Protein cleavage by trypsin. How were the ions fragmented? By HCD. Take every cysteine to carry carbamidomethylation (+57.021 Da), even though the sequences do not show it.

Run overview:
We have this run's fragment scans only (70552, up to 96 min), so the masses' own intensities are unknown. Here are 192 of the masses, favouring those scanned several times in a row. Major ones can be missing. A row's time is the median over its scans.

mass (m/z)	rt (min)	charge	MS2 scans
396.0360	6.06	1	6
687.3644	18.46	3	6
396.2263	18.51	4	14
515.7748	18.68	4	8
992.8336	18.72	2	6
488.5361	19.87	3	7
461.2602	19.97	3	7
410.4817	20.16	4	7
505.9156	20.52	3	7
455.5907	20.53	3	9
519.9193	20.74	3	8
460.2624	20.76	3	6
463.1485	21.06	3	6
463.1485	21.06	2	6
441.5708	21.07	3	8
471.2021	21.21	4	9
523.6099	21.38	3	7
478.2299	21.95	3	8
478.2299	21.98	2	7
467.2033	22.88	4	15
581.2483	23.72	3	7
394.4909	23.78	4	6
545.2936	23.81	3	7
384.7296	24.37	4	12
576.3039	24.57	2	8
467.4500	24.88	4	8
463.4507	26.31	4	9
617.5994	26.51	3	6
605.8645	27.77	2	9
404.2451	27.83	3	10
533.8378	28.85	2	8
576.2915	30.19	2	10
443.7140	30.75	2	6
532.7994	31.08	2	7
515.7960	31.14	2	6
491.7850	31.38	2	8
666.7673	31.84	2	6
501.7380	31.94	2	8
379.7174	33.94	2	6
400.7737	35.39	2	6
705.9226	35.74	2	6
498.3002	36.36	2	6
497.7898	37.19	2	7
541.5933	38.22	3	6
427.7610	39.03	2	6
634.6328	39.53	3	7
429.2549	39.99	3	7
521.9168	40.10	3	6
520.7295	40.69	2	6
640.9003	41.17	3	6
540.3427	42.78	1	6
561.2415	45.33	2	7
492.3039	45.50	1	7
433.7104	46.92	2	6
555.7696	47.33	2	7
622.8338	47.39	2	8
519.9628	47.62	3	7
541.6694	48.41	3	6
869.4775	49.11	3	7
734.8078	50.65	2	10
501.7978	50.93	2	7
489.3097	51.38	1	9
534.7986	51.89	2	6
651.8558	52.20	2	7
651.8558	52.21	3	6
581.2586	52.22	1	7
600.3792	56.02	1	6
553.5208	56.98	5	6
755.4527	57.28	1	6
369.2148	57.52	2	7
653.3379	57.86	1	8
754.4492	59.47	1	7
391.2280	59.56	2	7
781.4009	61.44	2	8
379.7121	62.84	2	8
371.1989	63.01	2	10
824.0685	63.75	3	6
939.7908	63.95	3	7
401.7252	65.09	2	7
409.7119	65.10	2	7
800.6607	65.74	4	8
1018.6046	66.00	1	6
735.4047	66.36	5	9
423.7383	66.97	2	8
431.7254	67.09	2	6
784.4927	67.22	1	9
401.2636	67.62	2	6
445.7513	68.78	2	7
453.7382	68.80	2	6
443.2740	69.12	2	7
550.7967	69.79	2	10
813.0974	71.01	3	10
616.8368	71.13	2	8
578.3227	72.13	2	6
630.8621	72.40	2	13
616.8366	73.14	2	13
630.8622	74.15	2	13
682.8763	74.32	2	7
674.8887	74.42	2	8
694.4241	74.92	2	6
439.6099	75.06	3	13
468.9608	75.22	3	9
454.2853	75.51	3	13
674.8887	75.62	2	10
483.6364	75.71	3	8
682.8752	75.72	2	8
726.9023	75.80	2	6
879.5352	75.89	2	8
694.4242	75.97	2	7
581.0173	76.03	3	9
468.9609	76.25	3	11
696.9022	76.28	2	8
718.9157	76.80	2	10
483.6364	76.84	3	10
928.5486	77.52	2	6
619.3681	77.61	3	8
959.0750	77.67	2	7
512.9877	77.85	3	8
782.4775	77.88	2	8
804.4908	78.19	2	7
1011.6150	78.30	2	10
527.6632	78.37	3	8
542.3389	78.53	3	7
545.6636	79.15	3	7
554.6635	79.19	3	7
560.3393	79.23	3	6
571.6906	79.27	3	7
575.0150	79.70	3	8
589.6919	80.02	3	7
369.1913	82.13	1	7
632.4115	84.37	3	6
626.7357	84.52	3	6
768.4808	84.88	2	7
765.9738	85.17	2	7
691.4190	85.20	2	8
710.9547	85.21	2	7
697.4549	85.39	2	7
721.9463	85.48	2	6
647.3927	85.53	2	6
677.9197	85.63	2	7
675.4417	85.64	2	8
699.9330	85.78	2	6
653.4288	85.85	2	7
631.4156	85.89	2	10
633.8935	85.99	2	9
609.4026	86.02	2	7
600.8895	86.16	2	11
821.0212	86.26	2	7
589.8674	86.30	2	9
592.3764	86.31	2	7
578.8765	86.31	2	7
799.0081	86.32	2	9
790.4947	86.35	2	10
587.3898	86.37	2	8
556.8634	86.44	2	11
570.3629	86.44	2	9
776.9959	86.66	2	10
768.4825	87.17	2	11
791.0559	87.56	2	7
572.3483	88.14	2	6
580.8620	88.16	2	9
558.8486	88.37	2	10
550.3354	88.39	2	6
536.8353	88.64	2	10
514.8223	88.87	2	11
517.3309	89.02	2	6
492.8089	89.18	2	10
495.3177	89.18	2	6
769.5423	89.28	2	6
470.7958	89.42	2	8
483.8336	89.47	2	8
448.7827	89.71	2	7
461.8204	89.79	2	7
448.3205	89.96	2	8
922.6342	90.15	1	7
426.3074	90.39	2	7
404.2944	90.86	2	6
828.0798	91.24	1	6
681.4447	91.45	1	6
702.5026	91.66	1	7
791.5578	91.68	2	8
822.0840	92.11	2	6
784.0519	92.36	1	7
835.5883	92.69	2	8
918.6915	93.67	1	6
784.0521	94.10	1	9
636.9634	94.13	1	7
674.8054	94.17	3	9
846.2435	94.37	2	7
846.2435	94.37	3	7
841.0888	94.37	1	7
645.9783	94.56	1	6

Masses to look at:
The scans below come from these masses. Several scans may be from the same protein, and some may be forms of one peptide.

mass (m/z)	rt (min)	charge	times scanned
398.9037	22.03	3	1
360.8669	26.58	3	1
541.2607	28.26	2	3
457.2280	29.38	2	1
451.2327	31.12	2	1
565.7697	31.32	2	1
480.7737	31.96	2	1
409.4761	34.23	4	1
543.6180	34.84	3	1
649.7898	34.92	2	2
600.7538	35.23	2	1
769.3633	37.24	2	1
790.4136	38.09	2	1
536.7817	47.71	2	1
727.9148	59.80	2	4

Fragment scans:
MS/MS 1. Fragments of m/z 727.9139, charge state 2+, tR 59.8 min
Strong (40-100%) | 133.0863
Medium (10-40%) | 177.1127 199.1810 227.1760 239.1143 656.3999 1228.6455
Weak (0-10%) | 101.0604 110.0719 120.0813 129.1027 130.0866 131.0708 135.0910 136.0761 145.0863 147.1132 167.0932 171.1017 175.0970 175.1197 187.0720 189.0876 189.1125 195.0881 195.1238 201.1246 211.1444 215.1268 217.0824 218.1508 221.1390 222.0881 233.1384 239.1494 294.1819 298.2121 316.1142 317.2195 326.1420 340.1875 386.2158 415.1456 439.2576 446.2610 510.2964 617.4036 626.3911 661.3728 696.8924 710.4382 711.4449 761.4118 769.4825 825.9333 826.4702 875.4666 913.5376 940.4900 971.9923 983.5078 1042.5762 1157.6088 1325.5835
Matched peaks: 129.10 -> y1-H2O, 130.09 -> y1-NH3, 147.11 -> y1, 199.18 -> a2, 201.12 -> y2-NH3, 218.15 -> y2, 227.18 -> b2, 298.21 -> b3, 316.11 -> int ADE, 317.22 -> y3, 340.19 -> int PLE, 439.26 -> int PLEV, 446.26 -> y4, 510.30 -> int PLEVA, 656.40 -> y6, 769.48 -> y7, 913.54 -> y9, 1042.58 -> y10, 1157.61 -> y11, 1228.65 -> y12
Top hit: LLADESGLPLEVAK - near certain, 99%

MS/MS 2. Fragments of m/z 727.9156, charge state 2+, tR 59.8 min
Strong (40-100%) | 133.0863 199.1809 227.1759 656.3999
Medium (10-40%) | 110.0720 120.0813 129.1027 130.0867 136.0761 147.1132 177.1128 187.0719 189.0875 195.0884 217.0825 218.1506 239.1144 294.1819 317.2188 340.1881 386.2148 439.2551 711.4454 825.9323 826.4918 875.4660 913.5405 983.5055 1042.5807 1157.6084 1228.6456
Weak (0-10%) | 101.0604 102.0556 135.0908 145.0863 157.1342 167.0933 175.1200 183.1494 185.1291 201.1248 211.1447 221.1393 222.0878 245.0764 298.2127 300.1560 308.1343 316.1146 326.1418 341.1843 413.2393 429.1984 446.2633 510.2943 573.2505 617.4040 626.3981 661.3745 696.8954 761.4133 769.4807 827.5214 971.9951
The same precursor as scan 1 and at about the same time. Shared peaks include scan 1's y3, y4, y6, y7, y9, y10, y11 and y12.
Matched peaks: 102.06 -> imm. E, 129.10 -> y1-H2O, 130.09 -> y1-NH3, 147.11 -> y1, 157.13 -> int LA-CO, 183.15 -> int LP-CO, 185.13 -> int LA, 187.07 -> int AD, 189.09 -> int ES-CO, 199.18 -> a2, 201.12 -> y2-NH3, 211.14 -> int LP, 217.08 -> int ES, 218.15 -> y2, 227.18 -> b2, 245.08 -> int DE, 298.21 -> b3, 300.16 -> int LAD, 316.11 -> int ADE, 317.22 -> y3, 340.19 -> int PLE, 413.24 -> b4, 429.20 -> int LADE, 439.26 -> int PLEV, 446.26 -> y4, 510.29 -> int PLEVA, 656.40 -> y6, 769.48 -> y7, 913.54 -> y9, 1042.58 -> y10, 1157.61 -> y11, 1228.65 -> y12
Top hit: LLADESGLPLEVAK - near certain, 99%

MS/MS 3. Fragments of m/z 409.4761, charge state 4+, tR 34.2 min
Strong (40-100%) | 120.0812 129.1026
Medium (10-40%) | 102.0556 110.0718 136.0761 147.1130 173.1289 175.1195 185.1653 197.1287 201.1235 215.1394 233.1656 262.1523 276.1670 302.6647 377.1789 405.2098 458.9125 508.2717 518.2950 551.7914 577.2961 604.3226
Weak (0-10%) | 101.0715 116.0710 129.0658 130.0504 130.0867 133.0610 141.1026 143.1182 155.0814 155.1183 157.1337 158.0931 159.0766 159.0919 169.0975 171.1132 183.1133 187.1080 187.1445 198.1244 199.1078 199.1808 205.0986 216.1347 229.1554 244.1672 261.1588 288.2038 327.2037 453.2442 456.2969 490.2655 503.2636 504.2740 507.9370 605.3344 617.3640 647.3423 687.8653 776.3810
Matched peaks: 102.06 -> imm. E, 120.08 -> imm. F, 158.09 -> y1-NH3, 175.12 -> y1, 233.17 -> a2, 261.16 -> b2, 276.17 -> y2, 327.20 -> int KPT, 405.21 -> b4, 458.91 -> y12+++, 503.26 -> y8++, 507.94 -> y13+++, 508.27 -> y13+++ M+1, 518.30 -> y4, 551.79 -> y9++, 647.34 -> y5, 687.87 -> y12++, 776.38 -> y6
Top hit: LFGSKPTKEEIETR - near certain, 99%

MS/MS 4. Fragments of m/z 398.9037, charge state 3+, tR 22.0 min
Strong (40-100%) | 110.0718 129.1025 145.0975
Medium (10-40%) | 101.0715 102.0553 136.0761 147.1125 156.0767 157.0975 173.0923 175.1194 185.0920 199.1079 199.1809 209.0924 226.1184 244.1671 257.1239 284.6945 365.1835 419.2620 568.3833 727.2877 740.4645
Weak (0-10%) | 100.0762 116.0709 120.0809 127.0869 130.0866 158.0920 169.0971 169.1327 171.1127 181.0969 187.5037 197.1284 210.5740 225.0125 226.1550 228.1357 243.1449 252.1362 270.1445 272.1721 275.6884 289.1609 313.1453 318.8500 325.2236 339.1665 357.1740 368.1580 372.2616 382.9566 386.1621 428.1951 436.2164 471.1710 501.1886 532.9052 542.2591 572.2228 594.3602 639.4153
Matched peaks: 129.10 -> y1-H2O, 130.09 -> y1-NH3, 145.10 -> a2, 147.11 -> y1, 173.09 -> b2, 226.16 -> y2-H2O, 244.17 -> y2, 252.14 -> b3-H2O, 270.14 -> b3, 284.69 -> y5++, 325.22 -> int PVK, 339.17 -> b4-H2O, 357.17 -> b4, 372.26 -> y3, 419.26 -> y8++, 436.22 -> b5-H2O, 568.38 -> y5, 594.36 -> int PTAPVK, 639.42 -> y6, 740.46 -> y7
Top hit: TAPSPTAPVKPK as its M+1 isotope - near certain, 99%

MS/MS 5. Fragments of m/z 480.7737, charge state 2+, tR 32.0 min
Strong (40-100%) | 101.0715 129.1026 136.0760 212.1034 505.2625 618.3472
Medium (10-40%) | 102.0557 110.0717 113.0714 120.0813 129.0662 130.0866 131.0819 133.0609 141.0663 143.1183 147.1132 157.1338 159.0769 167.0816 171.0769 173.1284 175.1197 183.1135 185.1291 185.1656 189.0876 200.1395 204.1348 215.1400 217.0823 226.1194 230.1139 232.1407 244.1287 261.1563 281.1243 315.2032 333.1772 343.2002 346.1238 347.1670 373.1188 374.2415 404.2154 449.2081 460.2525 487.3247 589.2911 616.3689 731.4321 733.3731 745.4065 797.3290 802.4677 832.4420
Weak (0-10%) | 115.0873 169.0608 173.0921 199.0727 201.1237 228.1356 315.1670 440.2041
Matched peaks: 102.06 -> imm. E, 129.10 -> y1-H2O, 130.09 -> y1-NH3, 131.08 -> a2, 141.07 -> b2-H2O, 147.11 -> y1, 159.08 -> b2, 204.13 -> y2, 212.10 -> b3-H2O, 230.11 -> b3, 244.13 -> y5-H2O++, 315.17 -> y3-H2O, 315.20 -> a4, 333.18 -> y3, 343.20 -> b4, 404.22 -> y4, 505.26 -> y5, 618.35 -> y6, 731.43 -> y7, 802.47 -> y8
Top hit: ASAILTAEGK - near certain, 99%

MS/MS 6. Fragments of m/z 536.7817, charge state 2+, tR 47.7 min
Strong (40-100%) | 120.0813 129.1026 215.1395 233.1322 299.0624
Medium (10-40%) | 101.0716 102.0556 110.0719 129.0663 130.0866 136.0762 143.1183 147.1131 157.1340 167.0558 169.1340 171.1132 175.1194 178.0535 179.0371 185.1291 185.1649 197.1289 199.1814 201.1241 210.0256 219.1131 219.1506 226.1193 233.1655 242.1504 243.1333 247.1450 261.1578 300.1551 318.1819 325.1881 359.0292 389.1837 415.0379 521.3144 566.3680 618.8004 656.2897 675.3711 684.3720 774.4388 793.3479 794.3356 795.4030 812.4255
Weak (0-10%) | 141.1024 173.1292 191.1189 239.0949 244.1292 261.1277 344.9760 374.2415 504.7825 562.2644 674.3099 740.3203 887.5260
Matched peaks: 101.07 -> imm. Q, 120.08 -> imm. F, 129.10 -> y1-H2O, 130.09 -> y1-NH3, 136.08 -> imm. Y, 147.11 -> y1, 197.13 -> b2-CH4SO, 233.13 -> a2, 244.13 -> y2-NH3, 261.13 -> b2, 261.16 -> y2, 325.19 -> b3-CH4SO, 374.24 -> y3, 389.18 -> b3, 504.78 -> parent-CH4SO++, 521.31 -> y4, 684.37 -> y5, 795.40 -> y6-NH3, 812.43 -> y6
Top hit: M(ox)LQYFINK - near certain, 99%

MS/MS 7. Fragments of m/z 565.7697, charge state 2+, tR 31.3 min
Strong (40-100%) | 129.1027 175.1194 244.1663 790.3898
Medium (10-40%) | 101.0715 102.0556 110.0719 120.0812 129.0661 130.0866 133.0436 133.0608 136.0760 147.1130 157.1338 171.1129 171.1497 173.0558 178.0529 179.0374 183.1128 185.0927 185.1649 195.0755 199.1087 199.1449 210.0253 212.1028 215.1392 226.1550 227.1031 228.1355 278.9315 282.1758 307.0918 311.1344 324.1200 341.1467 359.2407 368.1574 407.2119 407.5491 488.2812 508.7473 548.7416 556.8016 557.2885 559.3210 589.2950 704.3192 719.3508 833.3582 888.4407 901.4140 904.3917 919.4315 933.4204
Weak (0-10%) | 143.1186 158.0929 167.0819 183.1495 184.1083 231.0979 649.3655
Matched peaks: 102.06 -> imm. E, 133.04 -> imm. C(cam), 158.09 -> y1-NH3, 175.12 -> y1, 184.11 -> a2, 195.08 -> b2-NH3, 212.10 -> b2, 324.12 -> b3-NH3, 341.15 -> b3, 359.24 -> y3, 488.28 -> y4, 508.75 -> y9++, 559.32 -> y5, 719.35 -> y6, 790.39 -> y7, 901.41 -> y8-H2O, 919.43 -> y8
Top hit: NPEACAELAR - near certain, 99%

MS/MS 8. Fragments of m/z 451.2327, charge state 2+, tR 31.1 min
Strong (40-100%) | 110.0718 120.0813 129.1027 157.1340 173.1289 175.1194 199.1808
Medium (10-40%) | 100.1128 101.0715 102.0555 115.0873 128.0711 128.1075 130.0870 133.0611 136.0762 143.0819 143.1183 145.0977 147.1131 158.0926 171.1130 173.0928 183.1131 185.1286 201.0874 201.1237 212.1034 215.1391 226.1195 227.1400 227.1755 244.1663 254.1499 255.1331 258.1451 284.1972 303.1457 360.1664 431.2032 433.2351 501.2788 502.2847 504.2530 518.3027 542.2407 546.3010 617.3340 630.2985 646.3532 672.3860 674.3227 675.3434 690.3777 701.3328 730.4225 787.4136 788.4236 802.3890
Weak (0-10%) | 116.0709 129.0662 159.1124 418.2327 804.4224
Matched peaks: 101.07 -> imm. Q, 110.07 -> imm. H, 120.08 -> imm. F, 173.13 -> a2, 183.11 -> b2-H2O, 201.12 -> b2, 244.17 -> a3, 254.15 -> b3-H2O, 303.15 -> y2, 360.17 -> y3, 431.20 -> y4, 542.24 -> y5-NH3, 630.30 -> y6, 701.33 -> y7, 802.39 -> y8
Top hit: VTAAQAGHF - near certain, 99%

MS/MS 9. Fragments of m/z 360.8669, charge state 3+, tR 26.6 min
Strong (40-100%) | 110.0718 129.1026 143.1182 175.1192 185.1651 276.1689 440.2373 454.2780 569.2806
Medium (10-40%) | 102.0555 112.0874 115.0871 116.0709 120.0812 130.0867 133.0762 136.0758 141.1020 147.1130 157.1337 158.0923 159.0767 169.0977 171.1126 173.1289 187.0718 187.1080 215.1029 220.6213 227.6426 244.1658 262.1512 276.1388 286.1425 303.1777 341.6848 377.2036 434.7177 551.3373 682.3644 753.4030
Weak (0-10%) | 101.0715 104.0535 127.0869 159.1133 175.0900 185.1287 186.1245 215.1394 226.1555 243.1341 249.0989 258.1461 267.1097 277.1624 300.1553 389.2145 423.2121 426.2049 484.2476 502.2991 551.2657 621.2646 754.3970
Matched peaks: 101.07 -> imm. Q, 102.06 -> imm. E, 110.07 -> imm. H, 112.09 -> imm. R-NH3, 158.09 -> y1-NH3, 175.12 -> y1, 185.17 -> a2, 220.62 -> y3++, 276.14 -> y4-H2O++, 286.14 -> int VDA, 300.16 -> int DAI, 303.18 -> y2, 341.68 -> y5++, 377.20 -> y6++, 423.21 -> y3-NH3, 426.20 -> y7-NH3++, 434.72 -> y7++, 440.24 -> y3, 484.25 -> y8++, 551.27 -> y4-H2O, 569.28 -> y4, 682.36 -> y5, 753.40 -> y6
Top hit: IVDAIEHQR - near certain, 99%

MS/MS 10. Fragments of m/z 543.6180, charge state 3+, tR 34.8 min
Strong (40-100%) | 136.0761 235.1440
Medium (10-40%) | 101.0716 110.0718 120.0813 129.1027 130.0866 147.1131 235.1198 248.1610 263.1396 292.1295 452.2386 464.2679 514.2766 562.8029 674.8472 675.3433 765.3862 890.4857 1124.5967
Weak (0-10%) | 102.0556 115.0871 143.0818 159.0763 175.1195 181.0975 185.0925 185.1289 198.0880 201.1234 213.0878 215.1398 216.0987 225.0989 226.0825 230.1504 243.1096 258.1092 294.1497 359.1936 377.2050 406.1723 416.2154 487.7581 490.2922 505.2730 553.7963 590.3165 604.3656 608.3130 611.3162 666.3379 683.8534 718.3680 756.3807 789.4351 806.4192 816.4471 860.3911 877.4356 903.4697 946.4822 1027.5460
Matched peaks: 101.07 -> imm. Q, 102.06 -> imm. E, 110.07 -> imm. H, 129.10 -> y1-H2O, 130.09 -> y1-NH3, 136.08 -> imm. Y, 147.11 -> y1, 159.08 -> int TG, 230.15 -> y2-H2O, 235.12 -> int PH, 235.14 -> a2, 243.11 -> int QN, 248.16 -> y2, 263.14 -> b2, 292.13 -> int YQ, 359.19 -> y3-H2O, 377.21 -> y3, 406.17 -> int YQN, 490.29 -> y4, 505.27 -> y9-H2O++, 514.28 -> y9++, 553.80 -> y10-H2O++, 562.80 -> y10++, 611.32 -> y11-NH3++, 674.85 -> y12-H2O++, 675.34 -> y12-NH3++, 683.85 -> y12++, 756.38 -> y13-H2O++, 765.39 -> y13++, 789.44 -> y7, 890.49 -> y8, 1027.55 -> y9, 1124.60 -> y10
Top hit: VYQNPHTGELIETK - near certain, 99%

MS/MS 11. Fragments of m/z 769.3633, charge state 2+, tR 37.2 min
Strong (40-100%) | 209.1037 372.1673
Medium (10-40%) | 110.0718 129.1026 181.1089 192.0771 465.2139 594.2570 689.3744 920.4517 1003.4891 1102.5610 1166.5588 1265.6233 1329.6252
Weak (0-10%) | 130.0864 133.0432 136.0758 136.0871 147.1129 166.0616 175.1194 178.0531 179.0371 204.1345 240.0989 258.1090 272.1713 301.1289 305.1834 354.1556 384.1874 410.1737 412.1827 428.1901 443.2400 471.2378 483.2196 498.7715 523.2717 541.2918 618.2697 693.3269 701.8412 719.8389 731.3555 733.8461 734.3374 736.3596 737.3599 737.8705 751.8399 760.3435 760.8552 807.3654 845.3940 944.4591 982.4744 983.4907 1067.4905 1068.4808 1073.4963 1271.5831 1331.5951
Matched peaks: 110.07 -> imm. H, 129.10 -> y1-H2O, 130.09 -> y1-NH3, 133.04 -> imm. C(cam), 136.08 -> imm. Y, 147.11 -> y1, 181.11 -> a2, 204.13 -> y2, 209.10 -> b2, 301.13 -> int HY, 305.18 -> y3, 354.16 -> b3-H2O, 372.17 -> b3, 410.17 -> int YVM(ox), 443.24 -> a4, 465.21 -> y4, 471.24 -> b4, 594.26 -> y5, 618.27 -> b5, 693.33 -> y6, 701.84 -> y12-CH4SO++, 731.36 -> b6, 733.85 -> y12++, 737.36 -> parent-CH4SO++, 760.34 -> parent-H2O++, 760.86 -> parent-NH3++, 807.37 -> y7, 845.39 -> b7, 920.45 -> y8, 944.46 -> b8, 1003.49 -> y9-CH4SO, 1067.49 -> y9, 1073.50 -> b9, 1102.56 -> y10-CH4SO, 1166.56 -> y10, 1265.62 -> y11-CH4SO, 1329.63 -> y11
Top hit: AHYVM(ox)LNVECTGK - near certain, 99%

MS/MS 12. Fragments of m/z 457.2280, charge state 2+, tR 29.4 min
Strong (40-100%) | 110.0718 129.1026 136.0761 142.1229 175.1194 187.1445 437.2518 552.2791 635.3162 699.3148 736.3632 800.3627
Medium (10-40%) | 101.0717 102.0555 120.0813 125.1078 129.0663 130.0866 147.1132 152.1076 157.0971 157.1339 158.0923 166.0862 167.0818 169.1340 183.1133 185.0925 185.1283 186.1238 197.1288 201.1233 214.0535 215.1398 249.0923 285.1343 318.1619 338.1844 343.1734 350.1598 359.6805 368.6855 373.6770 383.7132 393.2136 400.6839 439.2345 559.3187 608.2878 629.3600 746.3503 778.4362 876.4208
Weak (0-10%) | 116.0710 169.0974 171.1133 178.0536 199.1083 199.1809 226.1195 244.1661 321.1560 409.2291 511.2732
Matched peaks: 136.08 -> imm. Y, 158.09 -> y1-NH3, 175.12 -> y1, 187.14 -> a2, 197.13 -> b2-H2O, 215.14 -> b2, 318.16 -> y5-CH4SO++, 321.16 -> y2-NH3, 338.18 -> y2, 350.16 -> y5++, 368.69 -> y6-CH4SO++, 400.68 -> y6++, 437.25 -> y3, 552.28 -> y4, 635.32 -> y5-CH4SO, 699.31 -> y5, 736.36 -> y6-CH4SO, 800.36 -> y6
Top hit: LTM(ox)DVYR - near certain, 99%

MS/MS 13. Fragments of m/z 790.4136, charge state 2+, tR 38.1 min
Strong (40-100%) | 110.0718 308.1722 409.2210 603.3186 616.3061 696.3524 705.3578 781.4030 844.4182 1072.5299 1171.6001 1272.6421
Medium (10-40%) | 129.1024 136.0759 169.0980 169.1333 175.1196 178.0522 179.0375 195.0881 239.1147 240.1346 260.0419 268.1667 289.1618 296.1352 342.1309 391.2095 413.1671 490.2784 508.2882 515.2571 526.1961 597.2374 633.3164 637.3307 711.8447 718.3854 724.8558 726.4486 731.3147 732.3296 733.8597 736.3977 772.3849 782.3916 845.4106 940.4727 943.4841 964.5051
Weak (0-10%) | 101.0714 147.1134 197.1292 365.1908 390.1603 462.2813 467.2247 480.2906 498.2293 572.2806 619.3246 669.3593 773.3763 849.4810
Matched peaks: 110.07 -> imm. H, 175.12 -> y1, 195.09 -> int GH, 239.11 -> int HT, 289.16 -> y2, 296.14 -> int GHT, 308.17 -> b3, 391.21 -> b4-H2O, 409.22 -> b4, 467.22 -> int HTVE, 480.29 -> a5, 490.28 -> b5-H2O, 498.23 -> y4-NH3, 508.29 -> b5, 515.26 -> y4, 616.31 -> y5, 619.32 -> b6-H2O, 637.33 -> b6, 696.35 -> y12-H2O++, 705.36 -> y12++, 718.39 -> b7-H2O, 724.86 -> y13-H2O++, 733.86 -> y13++, 736.40 -> b7, 781.40 -> parent-H2O++, 844.42 -> y7, 849.48 -> b8, 943.48 -> y8, 964.51 -> b9, 1072.53 -> y9, 1171.60 -> y10, 1272.64 -> y11
Top hit: IGHTVEVLDTPENR - near certain, 99%

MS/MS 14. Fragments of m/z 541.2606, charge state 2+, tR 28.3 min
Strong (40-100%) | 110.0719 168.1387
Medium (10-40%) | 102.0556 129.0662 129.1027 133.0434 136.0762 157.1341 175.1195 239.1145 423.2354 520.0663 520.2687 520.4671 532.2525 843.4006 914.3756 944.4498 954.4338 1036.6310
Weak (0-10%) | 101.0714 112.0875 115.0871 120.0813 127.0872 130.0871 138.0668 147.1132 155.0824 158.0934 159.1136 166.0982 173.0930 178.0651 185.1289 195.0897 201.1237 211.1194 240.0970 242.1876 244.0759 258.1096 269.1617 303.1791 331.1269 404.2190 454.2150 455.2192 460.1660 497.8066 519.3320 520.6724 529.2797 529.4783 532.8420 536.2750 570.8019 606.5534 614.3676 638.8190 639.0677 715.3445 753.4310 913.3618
Matched peaks: 102.06 -> imm. E, 110.07 -> imm. H, 112.09 -> imm. R-NH3, 120.08 -> imm. F, 136.08 -> imm. Y, 158.09 -> y1-NH3, 175.12 -> y1, 211.12 -> a2, 239.11 -> b2, 423.24 -> y3, 532.25 -> parent-H2O++, 715.34 -> y5, 843.40 -> y7, 944.45 -> y8
Top hit: HTGAYETFR - near certain, 98%

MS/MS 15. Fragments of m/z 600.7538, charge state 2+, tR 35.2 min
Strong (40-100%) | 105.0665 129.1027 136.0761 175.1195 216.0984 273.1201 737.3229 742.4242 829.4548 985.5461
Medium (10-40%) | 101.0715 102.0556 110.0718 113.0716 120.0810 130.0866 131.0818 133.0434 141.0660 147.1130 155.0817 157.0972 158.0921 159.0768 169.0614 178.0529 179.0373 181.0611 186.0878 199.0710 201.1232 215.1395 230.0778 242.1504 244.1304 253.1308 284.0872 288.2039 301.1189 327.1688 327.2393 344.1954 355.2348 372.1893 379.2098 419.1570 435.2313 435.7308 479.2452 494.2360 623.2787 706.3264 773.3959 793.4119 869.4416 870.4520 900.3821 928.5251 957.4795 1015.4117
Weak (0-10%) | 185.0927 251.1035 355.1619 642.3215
Matched peaks: 102.06 -> imm. E, 120.08 -> imm. F, 136.08 -> imm. Y, 158.09 -> a2, 169.06 -> b2-NH3, 175.12 -> y1, 186.09 -> b2, 273.12 -> a3, 284.09 -> b3-NH3, 301.12 -> b3, 379.21 -> y3, 494.24 -> y4, 623.28 -> y5, 737.32 -> y6, 900.38 -> y7, 1015.41 -> y8
Top hit: ANDYNEDGFR - near certain, 99%

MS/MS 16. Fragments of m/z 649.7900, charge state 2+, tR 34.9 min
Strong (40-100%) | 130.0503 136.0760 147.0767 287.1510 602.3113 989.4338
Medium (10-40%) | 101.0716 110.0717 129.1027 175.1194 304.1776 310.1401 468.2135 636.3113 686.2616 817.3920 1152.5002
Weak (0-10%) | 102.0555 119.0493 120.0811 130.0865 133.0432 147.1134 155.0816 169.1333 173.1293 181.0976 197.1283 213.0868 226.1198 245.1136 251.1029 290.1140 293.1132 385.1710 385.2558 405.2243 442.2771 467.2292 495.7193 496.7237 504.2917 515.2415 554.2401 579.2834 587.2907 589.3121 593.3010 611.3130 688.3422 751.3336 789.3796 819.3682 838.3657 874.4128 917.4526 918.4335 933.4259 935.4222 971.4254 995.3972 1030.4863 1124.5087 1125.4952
Matched peaks: 101.07 -> imm. Q, 102.06 -> imm. E, 120.08 -> imm. F, 130.05 -> y1-NH3, 136.08 -> imm. Y, 147.08 -> y1, 155.08 -> int PG, 287.15 -> b2-NH3, 293.11 -> y2-NH3, 304.18 -> b2, 310.14 -> y2, 385.17 -> int PGTE, 688.34 -> b6, 817.39 -> b7, 874.41 -> b8, 971.43 -> b9-H2O, 989.43 -> b9, 995.40 -> y9, 1124.51 -> a10, 1152.50 -> b10
Top hit: FRPGTEEGDYQ - near certain, 99%

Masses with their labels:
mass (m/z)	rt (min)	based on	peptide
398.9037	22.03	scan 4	TAPSPTAPVKPK as its M+1 isotope
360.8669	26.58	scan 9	IVDAIEHQR
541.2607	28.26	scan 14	HTGAYETFR
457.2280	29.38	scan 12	LTM(ox)DVYR
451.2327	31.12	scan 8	VTAAQAGHF
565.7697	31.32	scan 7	NPEACAELAR
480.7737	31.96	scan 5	ASAILTAEGK
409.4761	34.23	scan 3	LFGSKPTKEEIETR
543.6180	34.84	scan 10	VYQNPHTGELIETK
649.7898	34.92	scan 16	FRPGTEEGDYQ
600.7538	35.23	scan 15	ANDYNEDGFR
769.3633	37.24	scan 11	AHYVM(ox)LNVECTGK
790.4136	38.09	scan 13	IGHTVEVLDTPENR
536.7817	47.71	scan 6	M(ox)LQYFINK
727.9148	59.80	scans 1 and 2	LLADESGLPLEVAK